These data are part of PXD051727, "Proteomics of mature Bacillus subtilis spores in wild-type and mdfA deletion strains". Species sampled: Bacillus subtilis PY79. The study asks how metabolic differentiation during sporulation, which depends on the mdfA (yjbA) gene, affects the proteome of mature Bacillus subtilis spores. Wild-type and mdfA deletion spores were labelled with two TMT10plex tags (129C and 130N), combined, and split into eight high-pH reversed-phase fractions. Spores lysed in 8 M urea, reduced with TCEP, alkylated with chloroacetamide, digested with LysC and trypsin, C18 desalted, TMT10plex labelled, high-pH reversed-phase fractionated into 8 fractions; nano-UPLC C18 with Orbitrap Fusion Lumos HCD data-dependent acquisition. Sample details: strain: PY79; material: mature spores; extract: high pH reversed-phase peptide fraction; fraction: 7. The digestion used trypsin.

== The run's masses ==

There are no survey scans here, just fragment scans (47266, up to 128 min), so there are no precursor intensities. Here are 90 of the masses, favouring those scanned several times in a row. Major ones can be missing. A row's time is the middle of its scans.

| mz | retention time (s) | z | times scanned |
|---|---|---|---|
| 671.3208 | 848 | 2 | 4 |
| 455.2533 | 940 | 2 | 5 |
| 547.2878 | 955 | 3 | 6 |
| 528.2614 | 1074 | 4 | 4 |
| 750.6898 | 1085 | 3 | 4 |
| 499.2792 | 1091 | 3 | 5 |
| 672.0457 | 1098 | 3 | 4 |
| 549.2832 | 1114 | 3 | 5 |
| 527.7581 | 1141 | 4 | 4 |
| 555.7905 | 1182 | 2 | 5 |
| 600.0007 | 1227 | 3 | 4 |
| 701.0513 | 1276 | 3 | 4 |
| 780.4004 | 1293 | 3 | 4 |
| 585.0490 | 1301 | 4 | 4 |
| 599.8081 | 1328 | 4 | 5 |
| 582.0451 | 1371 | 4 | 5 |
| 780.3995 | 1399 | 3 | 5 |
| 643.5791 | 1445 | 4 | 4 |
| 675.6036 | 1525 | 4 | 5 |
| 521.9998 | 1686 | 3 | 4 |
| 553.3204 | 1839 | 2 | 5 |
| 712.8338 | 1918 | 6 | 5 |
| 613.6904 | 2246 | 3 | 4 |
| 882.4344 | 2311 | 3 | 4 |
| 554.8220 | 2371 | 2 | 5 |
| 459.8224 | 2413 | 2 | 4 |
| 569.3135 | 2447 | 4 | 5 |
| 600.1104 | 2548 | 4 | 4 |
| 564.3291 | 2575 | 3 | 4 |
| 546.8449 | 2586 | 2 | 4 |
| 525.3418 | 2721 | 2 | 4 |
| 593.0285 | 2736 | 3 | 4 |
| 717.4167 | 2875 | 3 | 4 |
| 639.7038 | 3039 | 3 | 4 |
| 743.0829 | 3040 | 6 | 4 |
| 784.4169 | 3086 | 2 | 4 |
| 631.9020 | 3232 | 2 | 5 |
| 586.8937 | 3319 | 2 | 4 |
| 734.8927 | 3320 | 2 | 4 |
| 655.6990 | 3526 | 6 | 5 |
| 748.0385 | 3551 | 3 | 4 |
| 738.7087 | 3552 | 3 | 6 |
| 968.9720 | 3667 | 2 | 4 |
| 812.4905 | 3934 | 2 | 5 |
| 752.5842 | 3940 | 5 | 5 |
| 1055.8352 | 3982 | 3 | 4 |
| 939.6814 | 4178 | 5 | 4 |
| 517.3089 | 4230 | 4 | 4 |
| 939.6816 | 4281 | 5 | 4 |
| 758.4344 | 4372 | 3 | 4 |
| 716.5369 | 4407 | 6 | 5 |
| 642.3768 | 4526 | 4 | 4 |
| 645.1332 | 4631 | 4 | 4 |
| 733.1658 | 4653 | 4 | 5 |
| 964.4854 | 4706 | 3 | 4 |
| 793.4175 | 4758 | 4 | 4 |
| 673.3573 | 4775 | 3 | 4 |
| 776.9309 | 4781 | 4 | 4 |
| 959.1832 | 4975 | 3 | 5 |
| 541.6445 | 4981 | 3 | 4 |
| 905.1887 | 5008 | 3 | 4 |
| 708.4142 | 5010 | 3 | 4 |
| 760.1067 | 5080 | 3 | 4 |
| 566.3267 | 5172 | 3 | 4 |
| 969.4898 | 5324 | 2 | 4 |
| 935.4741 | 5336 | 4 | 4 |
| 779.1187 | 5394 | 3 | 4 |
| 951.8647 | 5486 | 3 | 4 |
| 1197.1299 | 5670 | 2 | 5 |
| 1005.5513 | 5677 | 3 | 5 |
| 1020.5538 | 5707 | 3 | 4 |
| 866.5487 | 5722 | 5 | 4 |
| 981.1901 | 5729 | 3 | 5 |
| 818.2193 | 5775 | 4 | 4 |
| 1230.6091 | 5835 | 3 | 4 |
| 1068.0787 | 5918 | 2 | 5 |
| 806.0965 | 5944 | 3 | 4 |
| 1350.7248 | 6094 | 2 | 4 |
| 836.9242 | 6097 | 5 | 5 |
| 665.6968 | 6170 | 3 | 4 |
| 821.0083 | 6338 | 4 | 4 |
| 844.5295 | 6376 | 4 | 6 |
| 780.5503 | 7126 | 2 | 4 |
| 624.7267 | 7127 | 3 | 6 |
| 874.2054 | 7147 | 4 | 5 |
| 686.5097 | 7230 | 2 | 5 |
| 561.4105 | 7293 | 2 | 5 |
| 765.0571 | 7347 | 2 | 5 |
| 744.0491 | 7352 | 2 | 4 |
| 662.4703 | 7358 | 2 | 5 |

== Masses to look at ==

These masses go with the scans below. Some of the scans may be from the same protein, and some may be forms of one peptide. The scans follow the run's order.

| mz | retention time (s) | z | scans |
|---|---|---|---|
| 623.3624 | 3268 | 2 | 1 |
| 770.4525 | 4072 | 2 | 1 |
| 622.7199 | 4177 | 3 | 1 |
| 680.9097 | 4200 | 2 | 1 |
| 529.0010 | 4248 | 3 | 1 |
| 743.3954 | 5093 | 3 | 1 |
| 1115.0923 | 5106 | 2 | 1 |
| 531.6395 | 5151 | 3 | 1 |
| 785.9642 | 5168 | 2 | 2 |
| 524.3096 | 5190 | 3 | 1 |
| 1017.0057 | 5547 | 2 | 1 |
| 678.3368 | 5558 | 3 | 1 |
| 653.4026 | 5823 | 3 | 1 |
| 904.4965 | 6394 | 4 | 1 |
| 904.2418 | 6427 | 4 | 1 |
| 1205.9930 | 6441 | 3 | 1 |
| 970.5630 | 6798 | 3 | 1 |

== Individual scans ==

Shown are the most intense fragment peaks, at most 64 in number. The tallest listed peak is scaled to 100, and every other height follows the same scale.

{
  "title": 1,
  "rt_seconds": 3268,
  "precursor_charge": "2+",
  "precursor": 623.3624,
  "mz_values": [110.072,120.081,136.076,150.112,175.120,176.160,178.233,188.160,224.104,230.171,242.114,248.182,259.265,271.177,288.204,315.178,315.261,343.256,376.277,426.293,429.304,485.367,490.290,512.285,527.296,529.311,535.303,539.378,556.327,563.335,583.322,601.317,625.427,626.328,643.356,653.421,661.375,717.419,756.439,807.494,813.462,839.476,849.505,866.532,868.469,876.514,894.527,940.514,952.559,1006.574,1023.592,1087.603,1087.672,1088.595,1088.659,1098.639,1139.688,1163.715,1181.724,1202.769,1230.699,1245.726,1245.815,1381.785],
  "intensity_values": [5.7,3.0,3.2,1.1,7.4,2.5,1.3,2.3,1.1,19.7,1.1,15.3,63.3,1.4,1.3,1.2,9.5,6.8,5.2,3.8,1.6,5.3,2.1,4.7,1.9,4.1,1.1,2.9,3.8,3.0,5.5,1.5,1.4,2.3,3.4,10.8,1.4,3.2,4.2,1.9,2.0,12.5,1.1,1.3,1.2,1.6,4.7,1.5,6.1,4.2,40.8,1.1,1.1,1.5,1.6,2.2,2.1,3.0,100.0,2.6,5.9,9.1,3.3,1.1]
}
Interpretation: [TMT6plex]-LM[Oxidation]INPGSIR
Est. probability: 90%
Ions assigned: 175.120 (y1); 288.204 (y2); 529.311 (y5); 643.356 (y6); 756.439 (y7); 343.256 (b1); 490.290 (b2); 717.419 (b4); 271.177 (y2-NH3); 512.285 (y5-NH3); 626.328 (y6-NH3); 839.476 (y8-CH4SO); 426.293 (b2-CH4SO); 539.378 (b3-CH4SO); 653.421 (b4-CH4SO); 807.494 (b6-CH4SO); 894.527 (b7-CH4SO); 940.514 (b7-H2O); 315.261 (a1); 1245.726 (prec); 230.171 (tag ion)

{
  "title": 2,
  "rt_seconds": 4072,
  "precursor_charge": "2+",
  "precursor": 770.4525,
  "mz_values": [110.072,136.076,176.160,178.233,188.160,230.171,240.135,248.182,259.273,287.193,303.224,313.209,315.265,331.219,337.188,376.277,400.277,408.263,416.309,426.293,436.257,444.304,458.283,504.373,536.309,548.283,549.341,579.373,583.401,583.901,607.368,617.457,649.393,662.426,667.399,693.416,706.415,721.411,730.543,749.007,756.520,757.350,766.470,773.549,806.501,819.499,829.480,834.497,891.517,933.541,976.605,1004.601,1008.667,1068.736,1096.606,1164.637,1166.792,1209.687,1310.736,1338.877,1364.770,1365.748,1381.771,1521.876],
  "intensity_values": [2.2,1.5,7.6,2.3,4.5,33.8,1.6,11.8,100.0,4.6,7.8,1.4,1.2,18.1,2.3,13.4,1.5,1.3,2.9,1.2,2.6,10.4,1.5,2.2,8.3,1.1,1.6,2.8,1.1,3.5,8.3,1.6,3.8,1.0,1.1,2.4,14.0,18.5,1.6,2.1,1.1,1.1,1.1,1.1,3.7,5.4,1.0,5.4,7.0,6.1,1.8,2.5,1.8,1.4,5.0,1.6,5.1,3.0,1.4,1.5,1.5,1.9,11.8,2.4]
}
Interpretation: [TMT6plex]-TLYNIGLC[Carbamidomethyl]K[TMT6plex]
Est. probability: 99%
Ions assigned: 376.277 (y1); 536.309 (y2); 649.393 (y3); 706.415 (y4); 819.499 (y5); 933.541 (y6); 1096.606 (y7); 1209.687 (y8); 331.219 (b1); 444.304 (b2); 607.368 (b3); 721.411 (b4); 834.497 (b5); 891.517 (b6); 1004.601 (b7); 1164.637 (b8); 426.293 (b2-H2O); 303.224 (a1); 416.309 (a2); 579.373 (a3); 693.416 (a4); 806.501 (a5); 976.605 (a7); 136.076 (Imm-Y); 230.171 (tag ion)

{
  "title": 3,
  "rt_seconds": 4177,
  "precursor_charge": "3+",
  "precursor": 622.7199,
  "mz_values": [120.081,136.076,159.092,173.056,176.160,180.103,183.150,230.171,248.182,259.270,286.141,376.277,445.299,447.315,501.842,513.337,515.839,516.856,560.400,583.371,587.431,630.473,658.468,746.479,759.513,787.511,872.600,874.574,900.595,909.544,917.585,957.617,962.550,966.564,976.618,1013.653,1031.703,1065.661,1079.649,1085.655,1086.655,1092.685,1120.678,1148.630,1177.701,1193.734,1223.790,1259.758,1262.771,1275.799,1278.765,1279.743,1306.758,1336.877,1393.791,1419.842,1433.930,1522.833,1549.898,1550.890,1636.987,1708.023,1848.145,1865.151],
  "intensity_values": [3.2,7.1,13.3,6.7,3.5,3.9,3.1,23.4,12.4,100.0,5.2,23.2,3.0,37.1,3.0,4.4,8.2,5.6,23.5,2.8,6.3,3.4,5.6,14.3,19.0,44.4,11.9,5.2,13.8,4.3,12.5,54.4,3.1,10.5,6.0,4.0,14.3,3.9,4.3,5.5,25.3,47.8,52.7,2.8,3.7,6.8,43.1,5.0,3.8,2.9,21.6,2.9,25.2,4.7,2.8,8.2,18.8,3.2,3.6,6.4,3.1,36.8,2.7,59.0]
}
Interpretation: [TMT6plex]-K[TMT6plex]AEIGYWIAK[TMT6plex]
Est. probability: 99%
Ions assigned: 376.277 (y1); 447.315 (y2); 560.400 (y3); 746.479 (y4); 909.544 (y5); 966.564 (y6); 1079.649 (y7); 587.431 (b1); 658.468 (b2); 787.511 (b3); 900.595 (b4); 957.617 (b5); 1120.678 (b6); 1306.758 (b7); 1419.842 (b8); 630.473 (a2); 759.513 (a3); 872.600 (a4); 1092.685 (a6); 1278.765 (a7); 136.076 (Imm-Y); 159.092 (Imm-W); 230.171 (tag ion)
Probable second peptide in the scan: [TMT6plex]-GK[TMT6plex]TATIYM[Oxidation]TFENSK[TMT6plex]EWGSK[TMT6plex] (5+, m/z 622.95): 917.585 (b5); 1193.734 (b7); 1279.743 (y7); 1393.791 (y8); 1522.833 (y9)

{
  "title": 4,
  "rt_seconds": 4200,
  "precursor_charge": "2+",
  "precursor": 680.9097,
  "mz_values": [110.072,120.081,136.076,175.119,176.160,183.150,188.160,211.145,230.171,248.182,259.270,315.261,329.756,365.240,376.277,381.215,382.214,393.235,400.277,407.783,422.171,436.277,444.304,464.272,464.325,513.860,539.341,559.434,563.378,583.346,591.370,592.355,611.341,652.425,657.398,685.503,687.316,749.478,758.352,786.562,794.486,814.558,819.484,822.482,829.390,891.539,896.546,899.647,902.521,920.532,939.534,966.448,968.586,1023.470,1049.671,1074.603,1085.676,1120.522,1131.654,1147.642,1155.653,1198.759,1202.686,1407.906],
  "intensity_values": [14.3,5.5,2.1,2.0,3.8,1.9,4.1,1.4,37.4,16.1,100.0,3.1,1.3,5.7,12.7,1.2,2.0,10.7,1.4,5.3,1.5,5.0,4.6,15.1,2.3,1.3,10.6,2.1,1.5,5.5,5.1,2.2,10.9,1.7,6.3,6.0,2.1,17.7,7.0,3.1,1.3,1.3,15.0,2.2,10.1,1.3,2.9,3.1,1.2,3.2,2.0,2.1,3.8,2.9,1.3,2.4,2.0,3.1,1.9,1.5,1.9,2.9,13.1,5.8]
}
Interpretation: [TMT6plex]-YAFPIYK[TMT6plex] picked at isotope +1
Est. probability: 99%
Ions assigned: 376.277 (y1); 539.341 (y2); 652.425 (y3); 749.478 (y4); 896.546 (y5); 393.235 (b1); 464.272 (b2); 611.341 (b3); 365.240 (a1); 436.277 (a2); 583.346 (a3); 120.081 (Imm-F); 136.076 (Imm-Y); 230.171 (tag ion)

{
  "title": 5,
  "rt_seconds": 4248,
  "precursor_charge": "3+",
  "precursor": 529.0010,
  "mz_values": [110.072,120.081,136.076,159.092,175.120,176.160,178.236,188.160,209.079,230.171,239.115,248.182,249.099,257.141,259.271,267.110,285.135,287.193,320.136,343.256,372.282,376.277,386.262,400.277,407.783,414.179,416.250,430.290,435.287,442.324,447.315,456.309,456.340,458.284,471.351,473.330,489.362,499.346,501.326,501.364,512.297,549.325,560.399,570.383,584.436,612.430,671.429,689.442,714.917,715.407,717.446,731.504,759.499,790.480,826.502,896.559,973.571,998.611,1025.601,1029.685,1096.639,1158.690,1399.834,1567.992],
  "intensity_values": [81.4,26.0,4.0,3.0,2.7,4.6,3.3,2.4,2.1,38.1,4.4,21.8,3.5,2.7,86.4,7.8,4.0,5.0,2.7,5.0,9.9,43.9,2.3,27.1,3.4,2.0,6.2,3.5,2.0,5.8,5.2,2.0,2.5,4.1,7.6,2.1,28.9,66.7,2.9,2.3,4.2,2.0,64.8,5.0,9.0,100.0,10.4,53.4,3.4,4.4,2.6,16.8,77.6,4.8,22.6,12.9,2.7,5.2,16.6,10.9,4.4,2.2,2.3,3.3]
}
Interpretation: [TMT6plex]-GIVLFHEALK[TMT6plex]
Est. probability: 99%
Ions assigned: 376.277 (y1); 489.362 (y2); 560.399 (y3); 689.442 (y4); 826.502 (y5); 973.571 (y6); 287.193 (b1); 400.277 (b2); 499.346 (b3); 612.430 (b4); 759.499 (b5); 896.559 (b6); 1025.601 (b7); 1096.639 (b8); 671.429 (y4-H2O); 372.282 (a2); 471.351 (a3); 584.436 (a4); 731.504 (a5); 239.115 (int. HE-CO); 249.099 (int. HE-H2O); 257.141 (int. FH-CO); 267.110 (int. HE); 285.135 (int. FH); 414.179 (int. FHE); 110.072 (Imm-H); 120.081 (Imm-F); 230.171 (tag ion)

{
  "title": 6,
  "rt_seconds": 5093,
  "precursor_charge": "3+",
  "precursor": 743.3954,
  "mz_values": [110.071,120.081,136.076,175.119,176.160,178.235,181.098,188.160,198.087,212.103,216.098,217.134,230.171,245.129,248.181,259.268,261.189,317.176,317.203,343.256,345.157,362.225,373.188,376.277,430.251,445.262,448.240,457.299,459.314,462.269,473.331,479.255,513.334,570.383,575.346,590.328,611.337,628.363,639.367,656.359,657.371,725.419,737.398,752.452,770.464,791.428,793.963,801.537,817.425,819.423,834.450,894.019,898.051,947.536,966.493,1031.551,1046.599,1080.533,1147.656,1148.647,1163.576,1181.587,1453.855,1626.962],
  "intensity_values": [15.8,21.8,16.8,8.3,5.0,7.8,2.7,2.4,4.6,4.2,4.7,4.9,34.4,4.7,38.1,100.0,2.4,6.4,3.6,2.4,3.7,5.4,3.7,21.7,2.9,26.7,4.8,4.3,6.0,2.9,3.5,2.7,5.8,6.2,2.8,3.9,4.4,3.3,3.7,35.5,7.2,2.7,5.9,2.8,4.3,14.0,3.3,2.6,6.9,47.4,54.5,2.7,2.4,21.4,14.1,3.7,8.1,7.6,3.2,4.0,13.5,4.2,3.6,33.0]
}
Interpretation: [TMT6plex]-SQPNYFNTVIPFQSSLR picked at isotope +1
Est. probability: 99%
Ions assigned: 175.119 (y1); 462.269 (y4); 590.328 (y5); 737.398 (y6); 834.450 (y7); 947.536 (y8); 1046.599 (y9); 1147.656 (y10); 317.203 (b1); 445.262 (b2); 656.359 (b4); 819.423 (b5); 966.493 (b6); 1080.533 (b7); 1181.587 (b8); 817.425 (y7-NH3); 1163.576 (b8-H2O); 628.363 (a4); 791.428 (a5); 198.087 (int. NT-H2O); 212.103 (int. PN); 216.098 (int. NT); 217.134 (int. PF-CO); 245.129 (int. PF); 373.188 (int. PFQ); 120.081 (Imm-F); 136.076 (Imm-Y); 230.171 (tag ion)

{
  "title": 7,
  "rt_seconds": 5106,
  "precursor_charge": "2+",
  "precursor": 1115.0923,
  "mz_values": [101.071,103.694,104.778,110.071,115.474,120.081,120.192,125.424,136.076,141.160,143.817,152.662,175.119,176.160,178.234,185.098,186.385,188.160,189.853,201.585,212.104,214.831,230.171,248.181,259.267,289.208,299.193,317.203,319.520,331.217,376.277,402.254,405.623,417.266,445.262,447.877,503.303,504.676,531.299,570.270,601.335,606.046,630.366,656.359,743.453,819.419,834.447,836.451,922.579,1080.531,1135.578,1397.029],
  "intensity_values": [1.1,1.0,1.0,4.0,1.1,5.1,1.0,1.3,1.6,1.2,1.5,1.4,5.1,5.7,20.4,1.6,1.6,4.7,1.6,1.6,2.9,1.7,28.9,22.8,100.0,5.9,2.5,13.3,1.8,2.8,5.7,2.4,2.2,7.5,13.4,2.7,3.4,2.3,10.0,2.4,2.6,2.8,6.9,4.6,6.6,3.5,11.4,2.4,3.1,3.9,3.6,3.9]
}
Interpretation: [TMT6plex]-SQPNYFNTVIPFQSSLR picked at isotope +2
Est. probability: 90%
Ions assigned: 175.119 (y1); 834.447 (y7); 317.203 (b1); 445.262 (b2); 656.359 (b4); 819.419 (b5); 1080.531 (b7); 289.208 (a1); 417.266 (a2); 101.071 (Imm-Q); 120.081 (Imm-F); 136.076 (Imm-Y); 230.171 (tag ion)

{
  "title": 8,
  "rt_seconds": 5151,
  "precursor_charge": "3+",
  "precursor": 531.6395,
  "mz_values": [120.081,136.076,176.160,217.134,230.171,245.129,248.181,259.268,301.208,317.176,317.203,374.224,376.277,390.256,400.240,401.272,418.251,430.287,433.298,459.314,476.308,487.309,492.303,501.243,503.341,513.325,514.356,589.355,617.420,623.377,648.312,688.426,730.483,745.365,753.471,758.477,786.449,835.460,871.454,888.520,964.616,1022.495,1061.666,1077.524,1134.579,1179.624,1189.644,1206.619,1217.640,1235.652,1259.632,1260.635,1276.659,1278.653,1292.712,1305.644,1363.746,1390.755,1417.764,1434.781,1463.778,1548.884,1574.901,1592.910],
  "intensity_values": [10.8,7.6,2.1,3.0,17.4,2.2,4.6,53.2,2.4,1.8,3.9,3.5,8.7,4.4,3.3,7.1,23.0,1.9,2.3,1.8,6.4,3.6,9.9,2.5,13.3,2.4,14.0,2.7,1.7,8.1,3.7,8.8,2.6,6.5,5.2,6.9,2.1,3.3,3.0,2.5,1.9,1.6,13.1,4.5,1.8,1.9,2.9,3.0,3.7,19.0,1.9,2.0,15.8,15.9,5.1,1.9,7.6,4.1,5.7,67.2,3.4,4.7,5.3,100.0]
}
Interpretation: unidentified

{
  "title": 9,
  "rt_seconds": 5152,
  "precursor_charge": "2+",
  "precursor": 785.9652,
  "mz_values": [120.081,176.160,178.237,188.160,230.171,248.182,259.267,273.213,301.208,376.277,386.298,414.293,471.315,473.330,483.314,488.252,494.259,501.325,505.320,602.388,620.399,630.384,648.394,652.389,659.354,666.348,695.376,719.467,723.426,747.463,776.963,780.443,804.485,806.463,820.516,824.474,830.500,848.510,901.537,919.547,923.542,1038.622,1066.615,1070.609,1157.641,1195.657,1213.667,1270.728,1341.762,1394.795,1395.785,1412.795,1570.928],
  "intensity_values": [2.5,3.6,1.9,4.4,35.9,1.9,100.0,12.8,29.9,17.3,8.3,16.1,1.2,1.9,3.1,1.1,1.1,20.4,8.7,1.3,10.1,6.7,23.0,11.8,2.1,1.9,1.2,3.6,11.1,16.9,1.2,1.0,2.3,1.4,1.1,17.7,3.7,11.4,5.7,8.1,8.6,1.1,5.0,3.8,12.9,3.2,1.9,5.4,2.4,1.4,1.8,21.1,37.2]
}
Interpretation: [TMT6plex]-AISFVTAFEK[TMT6plex]
Est. probability: 99%
Ions assigned: 376.277 (y1); 505.320 (y2); 652.389 (y3); 723.426 (y4); 824.474 (y5); 923.542 (y6); 1070.609 (y7); 1157.641 (y8); 1270.728 (y9); 301.208 (b1); 414.293 (b2); 501.325 (b3); 648.394 (b4); 747.463 (b5); 848.510 (b6); 919.547 (b7); 1066.615 (b8); 1195.657 (b9); 806.463 (y5-H2O); 483.314 (b3-H2O); 630.384 (b4-H2O); 830.500 (b6-H2O); 901.537 (b7-H2O); 273.213 (a1); 386.298 (a2); 473.330 (a3); 620.399 (a4); 719.467 (a5); 820.516 (a6); 1038.622 (a8); 776.963 (prec-H2O++); 1570.928 (prec); 120.081 (Imm-F); 230.171 (tag ion)

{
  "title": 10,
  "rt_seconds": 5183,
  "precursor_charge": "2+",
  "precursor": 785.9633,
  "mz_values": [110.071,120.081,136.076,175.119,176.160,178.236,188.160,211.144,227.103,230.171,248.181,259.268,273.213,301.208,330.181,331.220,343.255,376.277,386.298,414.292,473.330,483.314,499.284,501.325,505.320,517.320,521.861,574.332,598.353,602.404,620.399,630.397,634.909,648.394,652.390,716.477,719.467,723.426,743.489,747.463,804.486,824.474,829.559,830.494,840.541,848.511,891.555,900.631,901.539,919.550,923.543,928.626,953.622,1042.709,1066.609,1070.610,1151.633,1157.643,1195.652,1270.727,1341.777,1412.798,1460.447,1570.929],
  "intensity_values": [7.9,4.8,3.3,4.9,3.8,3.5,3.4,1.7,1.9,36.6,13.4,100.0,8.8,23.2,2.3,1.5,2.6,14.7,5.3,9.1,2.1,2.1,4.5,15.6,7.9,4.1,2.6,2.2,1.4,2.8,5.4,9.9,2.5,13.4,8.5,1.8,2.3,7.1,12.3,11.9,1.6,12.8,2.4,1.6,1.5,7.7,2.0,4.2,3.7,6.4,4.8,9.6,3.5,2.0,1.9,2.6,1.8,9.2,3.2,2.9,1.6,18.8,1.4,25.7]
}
Same precursor as scan 9. The peaks in common include scan 9's y2, y3, y4, y5, y6, y7, y8 and y9.
Interpretation: [TMT6plex]-AISFVTAFEK[TMT6plex]
Est. probability: 99%
Ions assigned: 376.277 (y1); 505.320 (y2); 652.390 (y3); 723.426 (y4); 824.474 (y5); 923.543 (y6); 1070.610 (y7); 1157.643 (y8); 1270.727 (y9); 301.208 (b1); 414.292 (b2); 501.325 (b3); 648.394 (b4); 747.463 (b5); 848.511 (b6); 919.550 (b7); 1066.609 (b8); 1195.652 (b9); 483.314 (b3-H2O); 830.494 (b6-H2O); 901.539 (b7-H2O); 273.213 (a1); 386.298 (a2); 473.330 (a3); 620.399 (a4); 719.467 (a5); 891.555 (a7); 1570.929 (prec); 120.081 (Imm-F); 230.171 (tag ion)

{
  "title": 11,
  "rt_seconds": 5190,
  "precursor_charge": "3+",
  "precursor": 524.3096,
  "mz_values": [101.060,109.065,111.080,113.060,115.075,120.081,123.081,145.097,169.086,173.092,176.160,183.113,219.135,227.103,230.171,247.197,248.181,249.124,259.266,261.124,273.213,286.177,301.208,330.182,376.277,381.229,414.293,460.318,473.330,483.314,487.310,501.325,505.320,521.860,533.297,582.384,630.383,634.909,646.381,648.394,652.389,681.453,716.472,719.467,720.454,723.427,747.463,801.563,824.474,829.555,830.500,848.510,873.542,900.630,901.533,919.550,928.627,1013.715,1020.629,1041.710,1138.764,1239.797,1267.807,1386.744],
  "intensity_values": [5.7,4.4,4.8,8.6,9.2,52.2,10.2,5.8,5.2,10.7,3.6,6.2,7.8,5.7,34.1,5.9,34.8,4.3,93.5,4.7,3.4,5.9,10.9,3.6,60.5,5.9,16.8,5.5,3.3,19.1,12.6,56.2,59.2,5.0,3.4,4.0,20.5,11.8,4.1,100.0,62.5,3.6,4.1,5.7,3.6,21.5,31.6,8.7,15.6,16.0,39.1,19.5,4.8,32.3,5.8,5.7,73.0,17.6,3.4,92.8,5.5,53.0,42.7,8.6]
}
Same neutral mass as scan 10, at another charge and at about the same time. The peaks in common include that scan's b5, b6, b7, y1, y2, y3, y4 and y5.
Interpretation: [TMT6plex]-AISFVTAFEK[TMT6plex]
Est. probability: 90%
Ions assigned: 376.277 (y1); 505.320 (y2); 652.389 (y3); 723.427 (y4); 824.474 (y5); 301.208 (b1); 414.293 (b2); 501.325 (b3); 648.394 (b4); 747.463 (b5); 848.510 (b6); 919.550 (b7); 487.310 (y2-H2O); 483.314 (b3-H2O); 630.383 (b4-H2O); 830.500 (b6-H2O); 901.533 (b7-H2O); 273.213 (a1); 473.330 (a3); 719.467 (a5); 145.097 (int. TA-CO); 173.092 (int. TA); 120.081 (Imm-F); 230.171 (tag ion)

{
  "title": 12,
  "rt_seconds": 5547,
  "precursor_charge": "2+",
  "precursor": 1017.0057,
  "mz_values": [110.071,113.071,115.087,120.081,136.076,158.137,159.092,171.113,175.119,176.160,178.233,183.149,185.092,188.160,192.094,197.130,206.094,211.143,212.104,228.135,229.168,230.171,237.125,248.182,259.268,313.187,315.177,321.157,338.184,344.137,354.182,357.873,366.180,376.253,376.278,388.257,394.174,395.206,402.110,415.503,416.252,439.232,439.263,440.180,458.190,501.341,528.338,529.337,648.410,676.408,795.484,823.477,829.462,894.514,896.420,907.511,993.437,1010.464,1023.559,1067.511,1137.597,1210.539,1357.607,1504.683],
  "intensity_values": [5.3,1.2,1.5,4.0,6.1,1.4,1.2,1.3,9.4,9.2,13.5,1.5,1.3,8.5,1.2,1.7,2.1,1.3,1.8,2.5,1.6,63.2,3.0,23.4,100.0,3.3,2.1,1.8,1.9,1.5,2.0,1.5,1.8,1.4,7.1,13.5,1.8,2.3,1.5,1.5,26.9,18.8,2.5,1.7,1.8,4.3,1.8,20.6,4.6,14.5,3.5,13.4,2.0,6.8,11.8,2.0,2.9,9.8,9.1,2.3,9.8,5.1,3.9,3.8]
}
Interpretation: [TMT6plex]-WLFFAENPSSADTYR
Est. probability: 99%
Ions assigned: 175.119 (y1); 338.184 (y2); 439.232 (y3); 896.420 (y8); 1010.464 (y9); 1210.539 (y11); 1357.607 (y12); 1504.683 (y13); 416.252 (b1); 529.337 (b2); 676.408 (b3); 823.477 (b4); 894.514 (b5); 1023.559 (b6); 1137.597 (b7); 321.157 (y2-NH3); 993.437 (y9-NH3); 388.257 (a1); 501.341 (a2); 648.410 (a3); 795.484 (a4); 185.092 (int. PS); 212.104 (int. NP); 458.190 (int. PSSAD); 120.081 (Imm-F); 136.076 (Imm-Y); 159.092 (Imm-W); 230.171 (tag ion)

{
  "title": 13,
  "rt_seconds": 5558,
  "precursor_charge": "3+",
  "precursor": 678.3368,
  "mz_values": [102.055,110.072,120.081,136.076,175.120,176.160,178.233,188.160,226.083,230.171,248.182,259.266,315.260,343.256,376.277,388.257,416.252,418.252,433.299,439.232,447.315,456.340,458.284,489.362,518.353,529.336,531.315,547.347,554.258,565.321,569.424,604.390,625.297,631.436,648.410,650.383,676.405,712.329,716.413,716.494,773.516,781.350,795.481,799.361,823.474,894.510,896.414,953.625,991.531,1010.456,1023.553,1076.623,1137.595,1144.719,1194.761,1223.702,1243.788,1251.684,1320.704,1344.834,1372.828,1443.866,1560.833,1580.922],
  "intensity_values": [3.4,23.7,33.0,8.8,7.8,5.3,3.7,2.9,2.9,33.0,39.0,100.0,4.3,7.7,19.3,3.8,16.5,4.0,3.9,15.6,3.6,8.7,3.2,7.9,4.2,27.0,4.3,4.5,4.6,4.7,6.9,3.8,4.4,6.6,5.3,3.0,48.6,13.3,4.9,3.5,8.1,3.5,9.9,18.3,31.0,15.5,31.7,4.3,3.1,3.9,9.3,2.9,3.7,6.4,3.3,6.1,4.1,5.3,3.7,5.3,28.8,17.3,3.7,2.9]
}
Same neutral mass as scan 12, in a different charge state and at about the same time. Recurring here: scan 12's b4, b5, b6, b7, y1, y3, y8 and y9.
Interpretation: [TMT6plex]-WLFFAENPSSADTYR
Est. probability: 99%
Ions assigned: 175.120 (y1); 439.232 (y3); 554.258 (y4); 625.297 (y5); 712.329 (y6); 799.361 (y7); 896.414 (y8); 1010.456 (y9); 416.252 (b1); 529.336 (b2); 676.405 (b3); 823.474 (b4); 894.510 (b5); 1023.553 (b6); 1137.595 (b7); 781.350 (y7-H2O); 388.257 (a1); 648.410 (a3); 795.481 (a4); 102.055 (Imm-E); 120.081 (Imm-F); 136.076 (Imm-Y); 230.171 (tag ion)

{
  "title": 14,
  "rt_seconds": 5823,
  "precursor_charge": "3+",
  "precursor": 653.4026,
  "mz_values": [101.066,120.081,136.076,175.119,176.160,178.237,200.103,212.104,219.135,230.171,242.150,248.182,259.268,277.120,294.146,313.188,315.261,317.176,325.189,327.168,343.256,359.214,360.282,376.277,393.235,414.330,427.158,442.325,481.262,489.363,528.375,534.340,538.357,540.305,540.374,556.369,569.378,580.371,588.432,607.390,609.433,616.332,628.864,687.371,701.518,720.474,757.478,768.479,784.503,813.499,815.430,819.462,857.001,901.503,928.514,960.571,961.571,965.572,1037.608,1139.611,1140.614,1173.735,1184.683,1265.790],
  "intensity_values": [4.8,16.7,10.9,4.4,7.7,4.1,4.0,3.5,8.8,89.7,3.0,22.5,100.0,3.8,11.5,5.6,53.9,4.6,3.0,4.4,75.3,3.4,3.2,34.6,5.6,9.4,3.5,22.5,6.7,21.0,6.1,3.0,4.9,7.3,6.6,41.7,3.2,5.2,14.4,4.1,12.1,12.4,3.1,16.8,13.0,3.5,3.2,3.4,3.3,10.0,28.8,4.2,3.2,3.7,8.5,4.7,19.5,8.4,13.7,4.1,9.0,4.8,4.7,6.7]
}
Interpretation: [TMT6plex]-EWAAQLQTVIVLK[TMT6plex] picked at isotope +1
Est. probability: 99%
Ions assigned: 376.277 (y1); 489.363 (y2); 588.432 (y3); 701.518 (y4); 359.214 (b1); 616.332 (b3); 687.371 (b4); 815.430 (b5); 928.514 (b6); 1139.611 (b8-H2O); 230.171 (tag ion); 1140.614 (b8-H2O M+1)

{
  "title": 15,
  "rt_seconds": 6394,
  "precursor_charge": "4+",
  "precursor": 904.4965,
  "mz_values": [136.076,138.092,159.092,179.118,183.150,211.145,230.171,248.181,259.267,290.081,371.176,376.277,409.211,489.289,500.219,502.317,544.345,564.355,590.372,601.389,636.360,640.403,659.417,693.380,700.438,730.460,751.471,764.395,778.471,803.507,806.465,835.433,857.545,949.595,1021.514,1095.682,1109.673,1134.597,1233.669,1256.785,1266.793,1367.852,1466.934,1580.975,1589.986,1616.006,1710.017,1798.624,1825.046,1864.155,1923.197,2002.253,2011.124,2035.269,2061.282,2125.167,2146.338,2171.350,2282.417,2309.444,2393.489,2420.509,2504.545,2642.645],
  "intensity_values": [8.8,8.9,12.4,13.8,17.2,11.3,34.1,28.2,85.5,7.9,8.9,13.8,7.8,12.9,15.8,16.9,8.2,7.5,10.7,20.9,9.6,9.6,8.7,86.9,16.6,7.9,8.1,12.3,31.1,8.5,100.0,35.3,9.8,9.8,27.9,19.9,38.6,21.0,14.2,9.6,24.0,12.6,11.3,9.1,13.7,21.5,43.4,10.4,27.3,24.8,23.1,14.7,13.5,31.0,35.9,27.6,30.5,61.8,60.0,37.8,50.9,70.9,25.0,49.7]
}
Interpretation: [TMT6plex]-TASFGIPLC[Carbamidomethyl]ELANWDENK[TMT6plex]PQALILTPTR picked at isotope +1
Est. probability: 60%
Next best: [TMT6plex]-TASFGIPLC[Carbamidomethyl]ELADWDENK[TMT6plex]PQALILTPTR (confidence 30%)
Ions assigned (best match): 700.438 (y6); 1109.673 (y10); 1466.934 (y11); 1580.975 (y12); 1710.017 (y13); 1825.046 (y14); 2011.124 (y15); 2125.167 (y16); 489.289 (b3); 636.360 (b4); 693.380 (b5); 806.465 (b6); 778.471 (a6); 371.176 (int. PLC[Carbamidomethyl]); 500.219 (int. PLC[Carbamidomethyl]E); 159.092 (Imm-W); 230.171 (tag ion)

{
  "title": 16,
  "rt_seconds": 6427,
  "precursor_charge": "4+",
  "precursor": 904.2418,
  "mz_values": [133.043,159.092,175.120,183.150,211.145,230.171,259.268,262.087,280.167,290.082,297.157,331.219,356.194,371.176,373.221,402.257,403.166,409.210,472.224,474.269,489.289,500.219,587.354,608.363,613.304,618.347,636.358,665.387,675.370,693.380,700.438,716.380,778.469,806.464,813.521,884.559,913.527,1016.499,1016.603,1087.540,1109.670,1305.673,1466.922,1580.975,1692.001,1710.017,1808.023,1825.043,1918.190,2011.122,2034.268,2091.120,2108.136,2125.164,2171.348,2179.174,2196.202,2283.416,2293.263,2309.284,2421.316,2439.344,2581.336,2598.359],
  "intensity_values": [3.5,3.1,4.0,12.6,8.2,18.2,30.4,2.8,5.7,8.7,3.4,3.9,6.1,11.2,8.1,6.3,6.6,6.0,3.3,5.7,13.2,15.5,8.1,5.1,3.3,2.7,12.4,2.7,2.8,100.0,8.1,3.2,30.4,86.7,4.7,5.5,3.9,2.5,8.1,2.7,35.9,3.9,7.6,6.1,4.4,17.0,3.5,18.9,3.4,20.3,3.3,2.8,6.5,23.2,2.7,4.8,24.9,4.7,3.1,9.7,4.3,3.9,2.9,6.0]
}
Interpretation: [TMT6plex]-TASFGIPLC[Carbamidomethyl]ELANWDENK[TMT6plex]PQALILTPTR
Est. probability: 99%
Ions assigned: 175.120 (y1); 373.221 (y3); 474.269 (y4); 587.354 (y5); 700.438 (y6); 813.521 (y7); 884.559 (y8); 1109.670 (y10); 1466.922 (y11); 1580.975 (y12); 1710.017 (y13); 1825.043 (y14); 2011.122 (y15); 2125.164 (y16); 2196.202 (y17); 2309.284 (y18); 2598.359 (y20); 331.219 (b1); 402.257 (b2); 489.289 (b3); 636.358 (b4); 693.380 (b5); 806.464 (b6); 1016.603 (b8); 1305.673 (b10); 356.194 (y3-NH3); 1692.001 (y13-H2O); 1808.023 (y14-NH3); 2108.136 (y16-NH3); 2179.174 (y17-NH3); 2421.316 (y19-NH3); 2581.336 (y20-NH3); 618.347 (b4-H2O); 675.370 (b5-H2O); 608.363 (a4); 665.387 (a5); 778.469 (a6); 183.150 (int. IP-CO); 211.145 (int. IP); 262.087 (int. C[Carbamidomethyl]E-CO); 290.082 (int. C[Carbamidomethyl]E); 297.157 (int. PQA); 371.176 (int. PLC[Carbamidomethyl]); 403.166 (int. LC[Carbamidomethyl]E); 500.219 (int. PLC[Carbamidomethyl]E); 613.304 (int. PLC[Carbamidomethyl]EL); 716.380 (int. DENK[TMT6plex]); 133.043 (Imm-C(cam)); 159.092 (Imm-W); 230.171 (tag ion)

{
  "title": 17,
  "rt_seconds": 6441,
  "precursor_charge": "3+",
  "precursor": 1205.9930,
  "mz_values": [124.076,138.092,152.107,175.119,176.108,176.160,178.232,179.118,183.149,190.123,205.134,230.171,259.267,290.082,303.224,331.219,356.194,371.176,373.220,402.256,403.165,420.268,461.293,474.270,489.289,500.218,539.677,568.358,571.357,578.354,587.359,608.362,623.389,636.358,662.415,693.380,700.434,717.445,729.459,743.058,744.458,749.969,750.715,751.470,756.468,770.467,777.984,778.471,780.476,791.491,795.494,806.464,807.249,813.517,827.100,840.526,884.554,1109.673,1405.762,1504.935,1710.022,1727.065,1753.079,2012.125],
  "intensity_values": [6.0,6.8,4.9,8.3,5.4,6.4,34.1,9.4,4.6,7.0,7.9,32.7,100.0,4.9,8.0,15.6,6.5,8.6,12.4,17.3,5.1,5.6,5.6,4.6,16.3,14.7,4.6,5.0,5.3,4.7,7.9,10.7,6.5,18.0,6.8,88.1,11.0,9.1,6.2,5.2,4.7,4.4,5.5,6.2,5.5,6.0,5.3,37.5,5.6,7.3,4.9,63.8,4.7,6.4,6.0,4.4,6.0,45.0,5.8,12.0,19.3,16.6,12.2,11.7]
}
Interpretation: [TMT6plex]-TASFGIPLC[Carbamidomethyl]ELANWDENK[TMT6plex]PQALILTPTR picked at isotope +2
Est. probability: 90%
Next best: [TMT6plex]-TASFGIPLC[Carbamidomethyl]ELADWDENK[TMT6plex]PQALILTPTR picked at isotope +1 (confidence 5%)
Ions assigned (best match): 175.119 (y1); 373.220 (y3); 474.270 (y4); 587.359 (y5); 700.434 (y6); 813.517 (y7); 884.554 (y8); 1109.673 (y10); 1710.022 (y13); 331.219 (b1); 402.256 (b2); 489.289 (b3); 636.358 (b4); 693.380 (b5); 806.464 (b6); 356.194 (y3-NH3); 303.224 (a1); 461.293 (a3); 608.362 (a4); 778.471 (a6); 290.082 (int. C[Carbamidomethyl]E); 371.176 (int. PLC[Carbamidomethyl]); 403.165 (int. LC[Carbamidomethyl]E); 500.218 (int. PLC[Carbamidomethyl]E); 230.171 (tag ion)

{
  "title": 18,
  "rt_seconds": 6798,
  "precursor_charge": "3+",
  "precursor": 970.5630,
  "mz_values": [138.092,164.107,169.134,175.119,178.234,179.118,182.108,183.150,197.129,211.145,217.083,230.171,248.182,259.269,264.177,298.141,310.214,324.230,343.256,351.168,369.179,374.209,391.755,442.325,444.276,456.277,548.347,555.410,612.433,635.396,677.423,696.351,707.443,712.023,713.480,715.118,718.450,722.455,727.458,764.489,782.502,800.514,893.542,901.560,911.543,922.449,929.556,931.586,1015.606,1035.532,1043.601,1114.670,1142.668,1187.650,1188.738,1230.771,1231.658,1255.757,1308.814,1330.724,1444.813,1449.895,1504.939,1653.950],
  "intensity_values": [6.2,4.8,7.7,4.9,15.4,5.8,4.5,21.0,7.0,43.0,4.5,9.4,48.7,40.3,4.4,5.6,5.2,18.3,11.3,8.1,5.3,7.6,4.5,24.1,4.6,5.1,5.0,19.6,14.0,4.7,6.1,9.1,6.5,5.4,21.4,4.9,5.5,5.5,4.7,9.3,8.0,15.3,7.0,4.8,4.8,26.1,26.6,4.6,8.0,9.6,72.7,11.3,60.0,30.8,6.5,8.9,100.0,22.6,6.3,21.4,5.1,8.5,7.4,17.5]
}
Interpretation: [TMT6plex]-LVIGTSENVIPLIVPVLPEATYWR picked at isotope +1
Est. probability: 99%
Ions assigned: 175.119 (y1); 696.351 (y5); 922.449 (y7); 1035.532 (y8); 1231.658 (y10); 1330.724 (y11); 1653.950 (y14); 343.256 (b1); 442.325 (b2); 555.410 (b3); 612.433 (b4); 713.480 (b5); 800.514 (b6); 929.556 (b7); 1043.601 (b8); 1142.668 (b9); 1255.757 (b10); 782.502 (b6-H2O); 911.543 (b7-H2O); 901.560 (a7); 1015.606 (a8); 1114.670 (a9); 169.134 (int. VP-CO); 183.150 (int. IP-CO); 197.129 (int. VP); 211.145 (int. IP); 217.083 (int. SE); 298.141 (int. PEA); 310.214 (int. VIP); 324.230 (int. IPL); 230.171 (tag ion)

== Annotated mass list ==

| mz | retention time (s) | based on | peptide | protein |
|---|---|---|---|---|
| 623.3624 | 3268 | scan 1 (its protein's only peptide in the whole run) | [TMT6plex]-LM[Oxidation]INPGSIR | ysnB (rests on one peptide) |
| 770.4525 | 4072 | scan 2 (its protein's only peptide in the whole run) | [TMT6plex]-TLYNIGLC[Carbamidomethyl]K[TMT6plex] | rapF (rests on one peptide) |
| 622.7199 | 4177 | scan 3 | [TMT6plex]-K[TMT6plex]AEIGYWIAK[TMT6plex] | ydaF |
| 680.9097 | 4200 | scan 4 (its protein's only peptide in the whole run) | [TMT6plex]-YAFPIYK[TMT6plex] picked at isotope +1 | yojO (rests on one peptide) |
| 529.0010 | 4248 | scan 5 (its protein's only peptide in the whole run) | [TMT6plex]-GIVLFHEALK[TMT6plex] | yojO (rests on one peptide) |
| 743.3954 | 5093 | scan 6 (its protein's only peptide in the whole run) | [TMT6plex]-SQPNYFNTVIPFQSSLR picked at isotope +1 | yojO (rests on one peptide) |
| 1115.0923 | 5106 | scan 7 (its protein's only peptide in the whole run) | [TMT6plex]-SQPNYFNTVIPFQSSLR picked at isotope +2 | yojO (rests on one peptide) |
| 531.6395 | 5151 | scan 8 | unknown | - |
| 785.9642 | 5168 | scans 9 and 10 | [TMT6plex]-AISFVTAFEK[TMT6plex] | dbpA |
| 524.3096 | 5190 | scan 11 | [TMT6plex]-AISFVTAFEK[TMT6plex] | dbpA |
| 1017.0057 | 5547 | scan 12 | [TMT6plex]-WLFFAENPSSADTYR | ydaF |
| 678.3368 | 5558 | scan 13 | [TMT6plex]-WLFFAENPSSADTYR | ydaF |
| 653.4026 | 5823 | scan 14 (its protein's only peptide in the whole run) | [TMT6plex]-EWAAQLQTVIVLK[TMT6plex] picked at isotope +1 | nnrD (rests on one peptide) |
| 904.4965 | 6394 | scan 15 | [TMT6plex]-TASFGIPLC[Carbamidomethyl]ELANWDENK[TMT6plex]PQALILTPTR picked at isotope +1 (uncertain) | dbpA, if the peptide is right |
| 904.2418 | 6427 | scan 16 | [TMT6plex]-TASFGIPLC[Carbamidomethyl]ELANWDENK[TMT6plex]PQALILTPTR | dbpA |
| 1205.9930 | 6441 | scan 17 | [TMT6plex]-TASFGIPLC[Carbamidomethyl]ELANWDENK[TMT6plex]PQALILTPTR picked at isotope +2 | dbpA |
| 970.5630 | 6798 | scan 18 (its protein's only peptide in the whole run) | [TMT6plex]-LVIGTSENVIPLIVPVLPEATYWR picked at isotope +1 | nnrD (rests on one peptide) |

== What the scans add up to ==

- Scans 3, 12 and 13: 2 peptides of Putative ribosomal N-acetyltransferase YdaF (ydaF, P96579). These scans cover residues 37-51 and 93-102 of its 183 residues.
- Scans 4, 5, 6 and 7: 3 peptides of Uncharacterized protein YojO (yojO, O31849). These scans cover residues 358-364, 465-474 and 496-512 of its 638 residues.
- Scans 9, 10, 11, 16 and 17: 2 peptides of ATP-dependent RNA helicase DbpA (dbpA, P42305). These scans cover residues 53-80 and 340-349 of its 479 residues. Scan 15 may belong here too.
- Scans 14 and 18: 2 peptides of ADP-dependent (S)-NAD(P)H-hydrate dehydratase (nnrD, P94368). These scans cover residues 58-81 and 174-186 of its 276 residues.